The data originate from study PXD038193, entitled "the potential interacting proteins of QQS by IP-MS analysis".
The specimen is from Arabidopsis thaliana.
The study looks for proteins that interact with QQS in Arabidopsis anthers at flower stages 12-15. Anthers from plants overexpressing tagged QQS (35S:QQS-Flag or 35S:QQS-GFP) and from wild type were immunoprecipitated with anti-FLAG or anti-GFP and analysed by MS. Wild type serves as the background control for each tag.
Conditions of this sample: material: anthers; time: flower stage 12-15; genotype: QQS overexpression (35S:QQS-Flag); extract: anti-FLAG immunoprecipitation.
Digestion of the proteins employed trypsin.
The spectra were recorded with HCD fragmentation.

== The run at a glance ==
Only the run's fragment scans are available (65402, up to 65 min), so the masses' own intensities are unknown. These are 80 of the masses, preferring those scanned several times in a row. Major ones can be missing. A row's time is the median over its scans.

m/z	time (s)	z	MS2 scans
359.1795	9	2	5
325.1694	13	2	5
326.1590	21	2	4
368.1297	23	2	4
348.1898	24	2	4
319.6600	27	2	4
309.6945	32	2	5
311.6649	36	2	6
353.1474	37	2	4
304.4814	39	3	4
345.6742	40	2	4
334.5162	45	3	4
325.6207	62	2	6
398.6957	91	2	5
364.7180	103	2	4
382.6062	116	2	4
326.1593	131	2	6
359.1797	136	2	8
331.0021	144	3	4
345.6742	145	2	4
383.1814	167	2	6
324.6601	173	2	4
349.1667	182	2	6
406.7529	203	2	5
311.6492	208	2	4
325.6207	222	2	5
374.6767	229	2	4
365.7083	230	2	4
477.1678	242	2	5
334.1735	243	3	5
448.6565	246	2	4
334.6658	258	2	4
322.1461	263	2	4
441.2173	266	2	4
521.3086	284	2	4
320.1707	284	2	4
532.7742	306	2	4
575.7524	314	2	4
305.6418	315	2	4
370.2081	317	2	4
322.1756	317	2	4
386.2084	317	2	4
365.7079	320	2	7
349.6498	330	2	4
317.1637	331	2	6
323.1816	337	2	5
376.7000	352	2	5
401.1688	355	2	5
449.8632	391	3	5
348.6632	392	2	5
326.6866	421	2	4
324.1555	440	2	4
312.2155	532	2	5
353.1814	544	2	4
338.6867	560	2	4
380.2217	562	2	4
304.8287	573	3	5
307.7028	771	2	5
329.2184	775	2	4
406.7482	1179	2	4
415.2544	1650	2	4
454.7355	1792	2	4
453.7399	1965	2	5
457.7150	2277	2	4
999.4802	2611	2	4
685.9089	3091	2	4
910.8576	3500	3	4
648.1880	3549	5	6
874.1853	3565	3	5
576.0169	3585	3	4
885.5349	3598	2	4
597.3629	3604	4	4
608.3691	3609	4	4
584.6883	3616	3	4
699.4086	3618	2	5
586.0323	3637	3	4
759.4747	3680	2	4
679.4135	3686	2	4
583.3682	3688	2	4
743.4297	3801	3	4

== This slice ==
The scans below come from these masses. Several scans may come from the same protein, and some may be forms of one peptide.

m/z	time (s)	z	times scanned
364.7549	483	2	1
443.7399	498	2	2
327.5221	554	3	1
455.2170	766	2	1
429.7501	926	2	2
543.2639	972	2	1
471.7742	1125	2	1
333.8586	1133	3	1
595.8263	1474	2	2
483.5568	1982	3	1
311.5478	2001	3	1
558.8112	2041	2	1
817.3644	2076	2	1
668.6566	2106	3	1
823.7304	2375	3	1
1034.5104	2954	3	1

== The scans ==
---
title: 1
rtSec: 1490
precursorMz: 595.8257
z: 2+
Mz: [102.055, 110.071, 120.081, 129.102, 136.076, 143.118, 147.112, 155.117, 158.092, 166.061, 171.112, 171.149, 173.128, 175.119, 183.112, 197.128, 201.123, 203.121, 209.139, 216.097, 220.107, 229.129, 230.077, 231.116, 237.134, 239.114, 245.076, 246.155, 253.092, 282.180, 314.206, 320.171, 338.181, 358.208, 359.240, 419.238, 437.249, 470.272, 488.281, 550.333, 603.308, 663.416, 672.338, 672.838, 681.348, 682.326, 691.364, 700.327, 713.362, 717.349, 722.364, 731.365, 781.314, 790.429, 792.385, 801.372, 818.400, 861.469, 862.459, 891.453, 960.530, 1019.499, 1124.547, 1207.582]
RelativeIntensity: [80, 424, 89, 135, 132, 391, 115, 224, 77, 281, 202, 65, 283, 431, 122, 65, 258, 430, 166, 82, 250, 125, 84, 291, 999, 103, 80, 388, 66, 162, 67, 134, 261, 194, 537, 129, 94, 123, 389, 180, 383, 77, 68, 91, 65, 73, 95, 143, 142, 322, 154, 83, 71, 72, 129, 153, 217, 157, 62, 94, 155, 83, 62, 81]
Top candidate: VTVVGYVDPNK
Probability: 0.80
Alternative assignments: VMVAVNESTLK, probability 0.05
Ion assignments (first sequence): 147.112 [y_1+], 358.208 [y_3+], 792.385 [y_7+], 891.453 [y_8+], 201.123 [b_2+], 129.102 [y_1-H2O+], 717.349 [y_6-H2O+], 183.112 [b_2-H2O+], 282.180 [b_3-H2O+], 173.128 [a_2+], 136.076 [imm. Y]
Apparently also in the isolation window: VHTVLISTQHDETVTNDEIAR, charge 4, m/z 595.30; its peaks: 175.119 [y_1+], 237.134 [b_2+], 246.155 [y_2+], 338.181 [b_3+], 359.240 [y_3+], 437.249 [b_4+], 488.281 [y_4+], 550.333 [b_5+], 603.308 [y_5+], 663.416 [b_6+], 818.400 [y_7+]

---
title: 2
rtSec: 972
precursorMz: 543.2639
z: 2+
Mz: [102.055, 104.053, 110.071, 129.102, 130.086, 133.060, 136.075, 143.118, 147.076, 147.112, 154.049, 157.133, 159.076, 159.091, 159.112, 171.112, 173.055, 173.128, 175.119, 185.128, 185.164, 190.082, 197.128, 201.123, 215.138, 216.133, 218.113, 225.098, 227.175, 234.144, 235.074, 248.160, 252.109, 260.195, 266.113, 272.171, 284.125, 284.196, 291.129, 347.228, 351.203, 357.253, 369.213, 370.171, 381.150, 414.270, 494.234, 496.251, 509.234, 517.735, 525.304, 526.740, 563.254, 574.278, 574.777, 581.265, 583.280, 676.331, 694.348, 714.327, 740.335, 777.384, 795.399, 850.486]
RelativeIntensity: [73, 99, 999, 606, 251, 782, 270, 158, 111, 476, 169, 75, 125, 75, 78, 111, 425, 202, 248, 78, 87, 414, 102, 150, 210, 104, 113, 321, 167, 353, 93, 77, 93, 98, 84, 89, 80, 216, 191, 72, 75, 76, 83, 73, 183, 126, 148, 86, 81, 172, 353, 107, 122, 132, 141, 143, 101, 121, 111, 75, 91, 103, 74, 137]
Top candidate: GGHELSLTTGN
Probability: 0.99
Ion assignments: 133.060 [y_1+], 190.082 [y_2+], 291.129 [y_3+], 252.109 [b_3+], 381.150 [b_4+], 494.234 [b_5+], 581.265 [b_6+], 694.348 [b_7+], 795.399 [b_8+], 173.055 [y_2-NH3+], 574.278 [y_6-H2O+], 563.254 [b_6-H2O+], 777.384 [b_8-H2O+], 102.055 [imm. E], 110.071 [imm. H]

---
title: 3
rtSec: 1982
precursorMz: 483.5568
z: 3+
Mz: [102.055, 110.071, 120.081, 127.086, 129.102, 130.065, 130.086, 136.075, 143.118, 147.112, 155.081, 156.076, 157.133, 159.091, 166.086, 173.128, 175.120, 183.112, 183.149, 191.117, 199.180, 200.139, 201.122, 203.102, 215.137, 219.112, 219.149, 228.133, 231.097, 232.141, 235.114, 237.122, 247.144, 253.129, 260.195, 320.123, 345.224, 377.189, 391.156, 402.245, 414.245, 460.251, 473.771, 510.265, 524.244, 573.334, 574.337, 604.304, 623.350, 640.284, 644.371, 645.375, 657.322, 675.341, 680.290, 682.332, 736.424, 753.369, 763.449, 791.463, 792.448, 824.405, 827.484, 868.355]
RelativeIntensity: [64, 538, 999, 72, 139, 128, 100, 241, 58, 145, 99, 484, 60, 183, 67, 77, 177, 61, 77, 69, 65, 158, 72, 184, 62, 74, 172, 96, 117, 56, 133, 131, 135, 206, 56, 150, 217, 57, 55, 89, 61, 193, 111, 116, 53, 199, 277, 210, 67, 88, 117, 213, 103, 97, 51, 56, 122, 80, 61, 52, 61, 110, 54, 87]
Top candidate: NLAC(cam)EWASDNIR
Probability: 0.90
Ion assignments: 175.120 [y_1+], 402.245 [y_3+], 604.304 [y_5+], 675.341 [y_6+], 228.133 [b_2+], 200.139 [a_2+], 102.055 [imm. E], 159.091 [imm. W]
Apparently also in the isolation window: GDFAIDIGR, charge 2, m/z 482.25; its peaks: 232.141 [y_2+], 320.123 [b_3+], 345.224 [y_3+], 460.251 [y_4+], 573.334 [y_5+], 644.371 [y_6+]

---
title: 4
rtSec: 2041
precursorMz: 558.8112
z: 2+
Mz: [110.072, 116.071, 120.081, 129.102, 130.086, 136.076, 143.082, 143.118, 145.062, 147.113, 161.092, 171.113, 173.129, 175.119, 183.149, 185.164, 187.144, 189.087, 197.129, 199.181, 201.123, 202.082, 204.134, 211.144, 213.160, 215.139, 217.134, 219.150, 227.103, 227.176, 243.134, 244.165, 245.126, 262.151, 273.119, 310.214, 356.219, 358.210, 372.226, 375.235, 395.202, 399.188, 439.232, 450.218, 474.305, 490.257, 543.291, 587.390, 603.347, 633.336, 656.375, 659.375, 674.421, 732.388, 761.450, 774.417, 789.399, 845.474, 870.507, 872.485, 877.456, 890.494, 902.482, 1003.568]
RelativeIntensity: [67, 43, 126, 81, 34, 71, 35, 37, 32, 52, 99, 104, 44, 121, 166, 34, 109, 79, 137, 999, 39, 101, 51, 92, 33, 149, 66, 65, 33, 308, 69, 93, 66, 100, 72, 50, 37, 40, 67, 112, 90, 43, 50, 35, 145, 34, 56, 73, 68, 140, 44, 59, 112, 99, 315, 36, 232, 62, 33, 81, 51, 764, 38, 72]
Top candidate: ITIPEITSDK
Probability: 0.90
Ion assignments: 147.113 [y_1+], 450.218 [y_4+], 789.399 [y_7+], 395.202 [y_7++], 902.482 [y_8+], 215.139 [b_2+], 129.102 [y_1-H2O+], 130.086 [y_1-NH3+], 197.129 [b_2-H2O+], 310.214 [b_3-H2O+], 187.144 [a_2+]

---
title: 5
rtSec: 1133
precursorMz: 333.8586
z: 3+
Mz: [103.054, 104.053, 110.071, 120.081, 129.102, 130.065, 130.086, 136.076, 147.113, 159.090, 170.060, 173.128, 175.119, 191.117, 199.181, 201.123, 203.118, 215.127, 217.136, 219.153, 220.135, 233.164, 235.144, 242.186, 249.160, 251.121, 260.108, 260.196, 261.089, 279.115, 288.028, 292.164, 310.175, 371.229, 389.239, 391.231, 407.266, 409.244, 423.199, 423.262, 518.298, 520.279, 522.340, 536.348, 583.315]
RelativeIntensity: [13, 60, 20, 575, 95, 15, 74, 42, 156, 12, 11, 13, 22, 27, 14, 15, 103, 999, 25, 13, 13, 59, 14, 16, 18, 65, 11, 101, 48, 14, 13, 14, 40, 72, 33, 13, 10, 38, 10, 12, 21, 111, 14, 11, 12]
Top candidate: AFVVH(cam)ELK
Probability: 0.75
Ion assignments: 147.113 [y_1+], 260.196 [y_2+], 389.239 [y_3+], 583.315 [y_4+], 292.164 [y_4++], 391.231 [y_6++], 129.102 [y_1-H2O+], 130.086 [y_1-NH3+], 242.186 [y_2-H2O+], 371.229 [y_3-H2O+], 191.117 [a_2+], 423.199 [internal VH(cam)E], 110.071 [imm. H], 120.081 [imm. F]

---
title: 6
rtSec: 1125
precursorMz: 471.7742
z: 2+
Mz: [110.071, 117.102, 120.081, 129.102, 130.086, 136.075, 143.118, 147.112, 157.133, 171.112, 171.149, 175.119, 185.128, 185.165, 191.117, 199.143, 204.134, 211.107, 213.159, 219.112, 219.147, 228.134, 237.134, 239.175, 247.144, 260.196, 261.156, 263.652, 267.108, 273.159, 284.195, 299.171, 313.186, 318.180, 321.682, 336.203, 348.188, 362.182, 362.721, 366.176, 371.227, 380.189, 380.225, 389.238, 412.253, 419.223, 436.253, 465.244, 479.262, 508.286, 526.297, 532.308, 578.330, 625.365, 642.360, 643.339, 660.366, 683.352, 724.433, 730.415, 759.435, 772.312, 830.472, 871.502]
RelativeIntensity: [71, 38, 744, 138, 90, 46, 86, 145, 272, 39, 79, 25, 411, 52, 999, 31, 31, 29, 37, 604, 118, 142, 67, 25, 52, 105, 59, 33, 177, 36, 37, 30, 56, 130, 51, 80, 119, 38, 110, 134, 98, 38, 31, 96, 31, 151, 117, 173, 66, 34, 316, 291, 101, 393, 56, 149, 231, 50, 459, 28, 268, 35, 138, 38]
Top candidate: AFVVHELK
Probability: 0.99
Ion assignments: 147.112 [y_1+], 260.196 [y_2+], 389.238 [y_3+], 526.297 [y_4+], 263.652 [y_4++], 625.365 [y_5+], 313.186 [y_5++], 724.433 [y_6+], 362.721 [y_6++], 871.502 [y_7+], 436.253 [y_7++], 219.112 [b_2+], 318.180 [b_3+], 683.352 [b_6+], 129.102 [y_1-H2O+], 130.086 [y_1-NH3+], 371.227 [y_3-H2O+], 508.286 [y_4-H2O+], 191.117 [a_2+], 171.149 [internal VV-CO], 199.143 [internal VV], 219.147 [internal FV-CO], 237.134 [internal VH], 247.144 [internal FV], 267.108 [internal HE], 336.203 [internal VVH], 362.182 [internal HEL-H2O], 366.176 [internal VHE], 380.189 [internal HEL], 465.244 [internal VVHE], 479.262 [internal VHEL], 110.071 [imm. H], 120.081 [imm. F]
Apparently also in the isolation window: LAVQLASGGK, charge 2, m/z 472.28; its peaks: 185.128 [b_2+], 204.134 [y_2+], 261.156 [y_3+], 284.195 [b_3+], 348.188 [y_4+], 412.253 [b_4+], 419.223 [y_5+], 532.308 [y_6+], 660.366 [y_7+], 759.435 [y_8+], 830.472 [y_9+]

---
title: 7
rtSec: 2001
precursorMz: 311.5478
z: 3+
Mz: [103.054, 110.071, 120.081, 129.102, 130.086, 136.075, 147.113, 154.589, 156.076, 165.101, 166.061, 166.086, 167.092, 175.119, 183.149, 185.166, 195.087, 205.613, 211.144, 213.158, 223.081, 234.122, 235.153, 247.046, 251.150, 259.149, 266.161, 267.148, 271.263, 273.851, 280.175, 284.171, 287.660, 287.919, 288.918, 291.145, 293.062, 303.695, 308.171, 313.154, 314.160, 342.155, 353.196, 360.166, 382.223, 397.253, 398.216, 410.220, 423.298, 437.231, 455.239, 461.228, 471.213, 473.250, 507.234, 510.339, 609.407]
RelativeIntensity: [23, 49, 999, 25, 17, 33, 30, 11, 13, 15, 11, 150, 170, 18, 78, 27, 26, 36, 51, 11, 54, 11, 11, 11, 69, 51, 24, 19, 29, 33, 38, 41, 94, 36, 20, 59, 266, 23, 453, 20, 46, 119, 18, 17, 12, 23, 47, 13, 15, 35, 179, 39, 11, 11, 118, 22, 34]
Top candidate: LPLVILHK
Probability: 0.90
Ion assignments: 147.113 [y_1+], 284.171 [y_2+], 397.253 [y_3+], 510.339 [y_4+], 609.407 [y_5+], 273.851 [y_7+++], 211.144 [b_2+], 423.298 [b_4+], 129.102 [y_1-H2O+], 130.086 [y_1-NH3+], 266.161 [y_2-H2O+], 267.148 [y_2-NH3+], 183.149 [a_2+], 110.071 [imm. H]

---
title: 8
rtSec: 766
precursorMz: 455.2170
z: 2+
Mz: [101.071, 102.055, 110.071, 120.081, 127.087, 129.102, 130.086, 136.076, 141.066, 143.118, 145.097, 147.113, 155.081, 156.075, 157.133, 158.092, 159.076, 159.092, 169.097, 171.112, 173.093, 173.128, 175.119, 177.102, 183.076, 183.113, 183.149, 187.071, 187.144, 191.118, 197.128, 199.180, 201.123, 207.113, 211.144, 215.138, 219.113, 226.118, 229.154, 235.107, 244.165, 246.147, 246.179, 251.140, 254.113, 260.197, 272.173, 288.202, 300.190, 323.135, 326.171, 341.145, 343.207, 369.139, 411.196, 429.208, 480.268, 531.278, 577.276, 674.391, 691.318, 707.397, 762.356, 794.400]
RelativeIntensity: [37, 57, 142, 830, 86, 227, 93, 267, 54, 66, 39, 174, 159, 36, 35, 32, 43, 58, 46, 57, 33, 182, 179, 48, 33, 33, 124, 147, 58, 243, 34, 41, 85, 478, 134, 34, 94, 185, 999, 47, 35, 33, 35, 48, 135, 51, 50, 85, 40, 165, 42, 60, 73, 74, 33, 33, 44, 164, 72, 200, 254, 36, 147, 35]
Top candidate: FANC(cam)ELR
Probability: 0.98
Ion assignments: 175.119 [y_1+], 288.202 [y_2+], 577.276 [y_4+], 691.318 [y_5+], 762.356 [y_6+], 219.113 [b_2+], 158.092 [y_1-NH3+], 191.118 [a_2+], 102.055 [imm. E], 120.081 [imm. F]

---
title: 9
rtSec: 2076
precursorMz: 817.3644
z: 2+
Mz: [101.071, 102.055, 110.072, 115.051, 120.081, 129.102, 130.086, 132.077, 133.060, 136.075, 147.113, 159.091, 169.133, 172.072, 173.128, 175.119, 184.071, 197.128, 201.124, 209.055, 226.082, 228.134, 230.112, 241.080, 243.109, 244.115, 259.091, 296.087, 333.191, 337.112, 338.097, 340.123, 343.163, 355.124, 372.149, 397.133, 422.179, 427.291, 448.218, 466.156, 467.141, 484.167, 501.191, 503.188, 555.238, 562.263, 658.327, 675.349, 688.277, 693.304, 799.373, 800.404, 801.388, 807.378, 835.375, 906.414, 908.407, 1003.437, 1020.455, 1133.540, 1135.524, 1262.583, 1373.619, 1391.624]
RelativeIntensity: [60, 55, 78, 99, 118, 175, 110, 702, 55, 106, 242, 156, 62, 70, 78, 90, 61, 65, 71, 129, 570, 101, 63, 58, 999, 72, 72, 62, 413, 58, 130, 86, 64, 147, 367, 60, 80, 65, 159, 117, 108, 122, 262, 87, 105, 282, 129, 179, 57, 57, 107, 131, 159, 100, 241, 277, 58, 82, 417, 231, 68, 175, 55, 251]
Top candidate: NQEELNAC(cam)LNDWK
Probability: 0.99
Ion assignments: 147.113 [y_1+], 333.191 [y_2+], 448.218 [y_3+], 562.263 [y_4+], 675.349 [y_5+], 835.375 [y_6+], 906.414 [y_7+], 1020.455 [y_8+], 1133.540 [y_9+], 1262.583 [y_10+], 1391.624 [y_11+], 243.109 [b_2+], 372.149 [b_3+], 501.191 [b_4+], 129.102 [y_1-H2O+], 130.086 [y_1-NH3+], 1003.437 [y_8-NH3+], 1373.619 [y_11-H2O+], 226.082 [b_2-NH3+], 355.124 [b_3-NH3+], 484.167 [b_4-NH3+], 228.134 [internal LN], 241.080 [internal EE-H2O], 259.091 [internal EE], 343.163 [internal LND], 503.188 [internal C(cam)LND], 101.071 [imm. Q], 102.055 [imm. E], 159.091 [imm. W]

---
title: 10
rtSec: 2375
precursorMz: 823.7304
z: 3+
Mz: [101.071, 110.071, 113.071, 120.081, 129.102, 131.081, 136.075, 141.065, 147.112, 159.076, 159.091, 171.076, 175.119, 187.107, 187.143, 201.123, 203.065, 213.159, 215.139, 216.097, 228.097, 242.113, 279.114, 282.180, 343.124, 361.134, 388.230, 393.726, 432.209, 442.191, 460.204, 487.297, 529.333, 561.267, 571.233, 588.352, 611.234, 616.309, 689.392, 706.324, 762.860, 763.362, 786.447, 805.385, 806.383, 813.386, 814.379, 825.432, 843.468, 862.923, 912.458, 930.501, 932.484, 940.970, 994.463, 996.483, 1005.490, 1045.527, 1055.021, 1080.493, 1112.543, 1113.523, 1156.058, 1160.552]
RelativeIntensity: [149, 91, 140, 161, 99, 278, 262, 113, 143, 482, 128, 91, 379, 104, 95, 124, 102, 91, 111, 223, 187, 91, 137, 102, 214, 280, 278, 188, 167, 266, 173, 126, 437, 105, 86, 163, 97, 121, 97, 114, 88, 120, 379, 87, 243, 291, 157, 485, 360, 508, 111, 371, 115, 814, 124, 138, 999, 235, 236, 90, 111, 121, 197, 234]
Top candidate: GTSDVEGVVTLTQDDSGPTTVNVR plus a sodium ion in place of a proton (+21.982 Da), site not determined
Probability: 0.90
Ion assignments: 175.119 [y_1+], 388.230 [y_3+], 487.297 [y_4+], 588.352 [y_5+], 689.392 [y_6+], 786.447 [y_7+], 393.726 [y_7++], 843.468 [y_8+], 930.501 [y_9+], 1045.527 [y_10+], 706.324 [y_13++], 762.860 [y_14++], 813.386 [y_15++], 862.923 [y_16++], 912.458 [y_17++], 940.970 [y_18++], 1005.490 [y_19++], 1055.021 [y_20++], 1112.543 [y_21++], 1156.058 [y_22++], 159.076 [b_2+], 361.134 [b_4+], 460.204 [b_5+], 996.483 [y_19-H2O++], 141.065 [b_2-H2O+], 228.097 [b_3-H2O+], 343.124 [b_4-H2O+], 442.191 [b_5-H2O+], 571.233 [b_6-H2O+], 131.081 [a_2+], 432.209 [a_5+], 187.143 [internal TL-CO], 201.123 [internal VT], 203.065 [internal SD], 215.139 [internal TL], 242.113 [internal SGP], 101.071 [imm. Q], 763.362 [y_14++ isotope]

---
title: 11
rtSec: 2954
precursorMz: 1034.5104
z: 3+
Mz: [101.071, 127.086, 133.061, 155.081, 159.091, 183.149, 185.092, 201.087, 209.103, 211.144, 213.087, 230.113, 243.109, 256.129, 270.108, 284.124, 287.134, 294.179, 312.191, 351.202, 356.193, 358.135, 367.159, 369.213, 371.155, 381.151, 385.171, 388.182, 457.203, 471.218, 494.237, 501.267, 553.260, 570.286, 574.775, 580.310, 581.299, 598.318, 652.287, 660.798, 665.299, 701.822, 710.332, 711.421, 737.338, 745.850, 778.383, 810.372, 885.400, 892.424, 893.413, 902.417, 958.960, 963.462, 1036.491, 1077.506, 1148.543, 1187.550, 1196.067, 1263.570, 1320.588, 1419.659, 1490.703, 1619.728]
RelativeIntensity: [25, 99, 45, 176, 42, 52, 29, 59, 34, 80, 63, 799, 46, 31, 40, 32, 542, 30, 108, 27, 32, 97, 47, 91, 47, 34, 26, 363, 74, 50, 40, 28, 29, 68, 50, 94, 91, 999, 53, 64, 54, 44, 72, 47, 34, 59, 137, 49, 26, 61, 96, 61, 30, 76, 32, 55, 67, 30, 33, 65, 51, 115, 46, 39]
Top candidate: HAGDLGNINANADGVAETTIVDNQIPLTGPN
Probability: 0.99
Ion assignments: 133.061 [y_1+], 230.113 [y_2+], 287.134 [y_3+], 388.182 [y_4+], 501.267 [y_5+], 598.318 [y_6+], 209.103 [b_2+], 381.151 [b_4+], 494.237 [b_5+], 665.299 [b_7+], 778.383 [b_8+], 892.424 [b_9+], 963.462 [b_10+], 1077.506 [b_11+], 1148.543 [b_12+], 574.775 [b_12++], 1263.570 [b_13+], 1320.588 [b_14+], 660.798 [b_14++], 1419.659 [b_15+], 710.332 [b_15++], 1490.703 [b_16+], 745.850 [b_16++], 1619.728 [b_17+], 810.372 [b_17++], 1196.067 [b_24++], 213.087 [y_2-NH3+], 270.108 [y_3-NH3+], 371.155 [y_4-NH3+], 580.310 [y_6-H2O+], 652.287 [b_14-NH3++], 701.822 [b_15-NH3++], 737.338 [b_16-NH3++], 902.417 [b_19-H2O++], 958.960 [b_20-H2O++], 1187.550 [b_24-NH3++], 127.086 [internal GP-CO], 155.081 [internal GP], 183.149 [internal IP-CO], 201.087 [internal AE], 211.144 [internal IP], 243.109 [internal NQ], 256.129 [internal TGP], 294.179 [internal PLT-H2O], 312.191 [internal PLT], 356.193 [internal NQI], 358.135 [internal DNQ], 369.213 [internal PLTG], 457.203 [internal VDNQ], 471.218 [internal DNQI], 101.071 [imm. Q]

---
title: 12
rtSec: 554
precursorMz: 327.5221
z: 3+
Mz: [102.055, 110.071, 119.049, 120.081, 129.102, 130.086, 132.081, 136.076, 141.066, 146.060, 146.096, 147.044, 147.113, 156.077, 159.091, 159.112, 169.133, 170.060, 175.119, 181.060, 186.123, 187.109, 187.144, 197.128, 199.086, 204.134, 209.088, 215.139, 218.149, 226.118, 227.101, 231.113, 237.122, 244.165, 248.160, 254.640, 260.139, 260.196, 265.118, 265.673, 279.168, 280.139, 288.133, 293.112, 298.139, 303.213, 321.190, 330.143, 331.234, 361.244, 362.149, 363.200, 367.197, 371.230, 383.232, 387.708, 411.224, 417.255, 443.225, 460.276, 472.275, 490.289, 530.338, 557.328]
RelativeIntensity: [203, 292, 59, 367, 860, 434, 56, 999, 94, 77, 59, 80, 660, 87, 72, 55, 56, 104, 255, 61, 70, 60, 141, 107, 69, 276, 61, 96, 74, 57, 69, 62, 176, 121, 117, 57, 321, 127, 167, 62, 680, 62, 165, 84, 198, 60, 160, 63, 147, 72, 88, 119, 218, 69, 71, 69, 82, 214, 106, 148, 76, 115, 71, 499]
Top candidate: not identified

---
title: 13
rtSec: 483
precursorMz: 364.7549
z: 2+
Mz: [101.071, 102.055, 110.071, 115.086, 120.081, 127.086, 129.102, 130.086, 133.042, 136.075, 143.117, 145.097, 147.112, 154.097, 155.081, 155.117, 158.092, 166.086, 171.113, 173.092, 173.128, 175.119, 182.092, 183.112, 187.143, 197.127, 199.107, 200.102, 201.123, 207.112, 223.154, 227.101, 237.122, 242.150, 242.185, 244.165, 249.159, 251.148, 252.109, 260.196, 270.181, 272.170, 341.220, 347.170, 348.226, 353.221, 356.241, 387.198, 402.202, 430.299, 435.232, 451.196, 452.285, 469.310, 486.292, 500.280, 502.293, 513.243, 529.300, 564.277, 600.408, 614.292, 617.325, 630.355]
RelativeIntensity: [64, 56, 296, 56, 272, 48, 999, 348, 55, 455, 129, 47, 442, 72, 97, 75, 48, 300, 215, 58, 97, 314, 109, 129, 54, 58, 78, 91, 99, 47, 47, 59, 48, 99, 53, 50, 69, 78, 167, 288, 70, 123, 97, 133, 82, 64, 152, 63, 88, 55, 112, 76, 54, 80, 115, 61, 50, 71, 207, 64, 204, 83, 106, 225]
Top candidate: KAVAVLK
Probability: 0.90
Ion assignments: 147.112 [y_1+], 260.196 [y_2+], 430.299 [y_4+], 600.408 [y_6+], 469.310 [b_5+], 129.102 [y_1-H2O+], 130.086 [y_1-NH3+], 242.185 [y_2-H2O+], 183.112 [b_2-NH3+], 353.221 [b_4-NH3+], 452.285 [b_5-NH3+], 356.241 [precursor-NH3++], 242.150 [internal AVA], 270.181 [internal VAV], 341.220 [internal AVAV]

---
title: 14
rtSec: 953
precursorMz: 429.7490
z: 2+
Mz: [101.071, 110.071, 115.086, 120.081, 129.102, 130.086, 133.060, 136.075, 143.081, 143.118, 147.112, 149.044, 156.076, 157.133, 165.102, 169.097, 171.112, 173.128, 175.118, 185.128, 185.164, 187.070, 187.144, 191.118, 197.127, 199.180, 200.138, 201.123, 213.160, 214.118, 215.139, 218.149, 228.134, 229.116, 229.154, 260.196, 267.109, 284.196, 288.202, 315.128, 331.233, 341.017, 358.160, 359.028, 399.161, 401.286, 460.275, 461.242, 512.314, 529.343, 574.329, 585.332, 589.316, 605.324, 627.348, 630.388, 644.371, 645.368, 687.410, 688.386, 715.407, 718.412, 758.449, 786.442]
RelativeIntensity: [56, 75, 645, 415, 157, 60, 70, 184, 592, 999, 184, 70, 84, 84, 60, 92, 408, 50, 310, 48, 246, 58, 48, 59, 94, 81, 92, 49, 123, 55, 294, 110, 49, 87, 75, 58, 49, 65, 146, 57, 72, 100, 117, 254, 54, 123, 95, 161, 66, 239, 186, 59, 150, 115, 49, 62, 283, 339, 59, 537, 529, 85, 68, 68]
Top candidate: AVVEELAK
Probability: 0.95
Ion assignments: 147.112 [y_1+], 218.149 [y_2+], 331.233 [y_3+], 460.275 [y_4+], 589.316 [y_5+], 688.386 [y_6+], 171.112 [b_2+], 129.102 [y_1-H2O+], 130.086 [y_1-NH3+], 200.138 [y_2-H2O+], 201.123 [y_2-NH3+], 143.118 [a_2+], 358.160 [internal VEE]

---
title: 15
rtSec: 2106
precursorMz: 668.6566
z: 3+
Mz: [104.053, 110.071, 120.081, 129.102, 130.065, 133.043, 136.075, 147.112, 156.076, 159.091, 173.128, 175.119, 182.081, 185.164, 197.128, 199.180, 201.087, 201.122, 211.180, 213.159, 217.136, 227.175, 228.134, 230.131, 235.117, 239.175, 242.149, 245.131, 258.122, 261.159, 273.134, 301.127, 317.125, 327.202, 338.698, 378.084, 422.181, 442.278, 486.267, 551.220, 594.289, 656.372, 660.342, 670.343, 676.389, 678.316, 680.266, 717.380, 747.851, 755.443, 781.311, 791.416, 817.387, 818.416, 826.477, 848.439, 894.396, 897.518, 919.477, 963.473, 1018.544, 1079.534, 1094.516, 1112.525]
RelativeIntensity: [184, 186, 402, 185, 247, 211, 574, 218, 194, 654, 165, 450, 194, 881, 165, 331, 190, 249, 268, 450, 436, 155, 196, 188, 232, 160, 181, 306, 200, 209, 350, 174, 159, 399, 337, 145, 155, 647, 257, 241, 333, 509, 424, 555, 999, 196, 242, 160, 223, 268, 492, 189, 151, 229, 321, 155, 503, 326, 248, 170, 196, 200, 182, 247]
Top candidate: AAISSLNC(cam)PPVITEESC(cam)R
Probability: 0.90
Ion assignments: 175.119 [y_1+], 422.181 [y_3+], 551.220 [y_4+], 680.266 [y_5+], 781.311 [y_6+], 894.396 [y_7+], 594.289 [y_10++], 817.387 [b_8+], 133.043 [imm. C(cam)]

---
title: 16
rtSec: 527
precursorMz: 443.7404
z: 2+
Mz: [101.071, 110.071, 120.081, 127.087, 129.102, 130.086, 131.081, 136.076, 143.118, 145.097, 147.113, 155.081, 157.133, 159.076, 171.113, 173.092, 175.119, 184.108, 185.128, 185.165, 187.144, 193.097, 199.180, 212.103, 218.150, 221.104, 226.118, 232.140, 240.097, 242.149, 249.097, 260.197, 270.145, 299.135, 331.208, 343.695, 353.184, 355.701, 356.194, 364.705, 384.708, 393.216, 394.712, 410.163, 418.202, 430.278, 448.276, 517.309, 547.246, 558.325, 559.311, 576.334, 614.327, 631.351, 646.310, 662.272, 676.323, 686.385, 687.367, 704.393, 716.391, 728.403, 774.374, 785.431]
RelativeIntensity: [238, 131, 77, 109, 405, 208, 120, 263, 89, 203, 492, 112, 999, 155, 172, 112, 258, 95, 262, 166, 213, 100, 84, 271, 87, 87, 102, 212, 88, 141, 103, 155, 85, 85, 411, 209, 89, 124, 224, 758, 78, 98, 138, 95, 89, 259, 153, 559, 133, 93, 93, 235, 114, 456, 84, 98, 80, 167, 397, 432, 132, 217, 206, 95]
Top candidate: TGPNSVVGR
Probability: 0.99
Ion assignments: 175.119 [y_1+], 232.140 [y_2+], 331.208 [y_3+], 430.278 [y_4+], 517.309 [y_5+], 631.351 [y_6+], 728.403 [y_7+], 364.705 [y_7++], 785.431 [y_8+], 393.216 [y_8++], 159.076 [b_2+], 614.327 [y_6-NH3+], 355.701 [y_7-H2O++], 356.194 [y_7-NH3++], 131.081 [a_2+], 299.135 [internal PNS]

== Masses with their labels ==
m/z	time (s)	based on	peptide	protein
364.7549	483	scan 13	KAVAVLK	CSD2 (or a close relative)
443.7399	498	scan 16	TGPNSVVGR	CSD2
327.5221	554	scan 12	unknown	-
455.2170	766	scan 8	FANC(cam)ELR	At5g64460
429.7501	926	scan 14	AVVEELAK	At5g06060
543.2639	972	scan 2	GGHELSLTTGN	CSD2
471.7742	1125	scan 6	AFVVHELK	CSD2
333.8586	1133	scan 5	AFVVH(cam)ELK (uncertain)	CSD2, if the peptide is right
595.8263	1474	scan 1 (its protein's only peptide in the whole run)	VTVVGYVDPNK (uncertain)	HIPP26, if the peptide is right (rests on one peptide)
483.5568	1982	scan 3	NLAC(cam)EWASDNIR	At5g06060 (or a close relative)
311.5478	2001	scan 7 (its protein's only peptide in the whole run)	LPLVILHK	PRORP1 (rests on one peptide)
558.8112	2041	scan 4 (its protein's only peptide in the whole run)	ITIPEITSDK	SRK2D (rests on one peptide)
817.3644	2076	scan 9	NQEELNAC(cam)LNDWK	At5g06060
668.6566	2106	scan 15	AAISSLNC(cam)PPVITEESC(cam)R	At5g64460
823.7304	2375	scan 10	GTSDVEGVVTLTQDDSGPTTVNVR and a sodium ion in place of a proton (+21.982 Da), position not fixed by the fragments	CSD2
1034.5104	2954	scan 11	HAGDLGNINANADGVAETTIVDNQIPLTGPN	CSD2

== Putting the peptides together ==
- Scans 2, 6, 10, 11, 13 and 16: 6 peptides of Superoxide dismutase [Cu-Zn] 2, chloroplastic (CSD2, O78310). These scans cover residues 66-96, 142-185 and 191-201 of its 216 residues. 1 of the peptides could also come from a close relative. Scan 5 may belong here too.
- Scans 3, 9 and 14: 3 peptides of Tropinone reductase homolog At5g06060 (At5g06060, Q9LHT0). These scans cover residues 26-33, 44-56 and 174-185 of its 264 residues. 1 of the peptides could also come from a close relative.
- Scans 8 and 15: 2 peptides of Phosphoglycerate mutase-like protein 1 (At5g64460, Q9FGF0). These scans cover residues 117-134 and 233-239 of its 282 residues.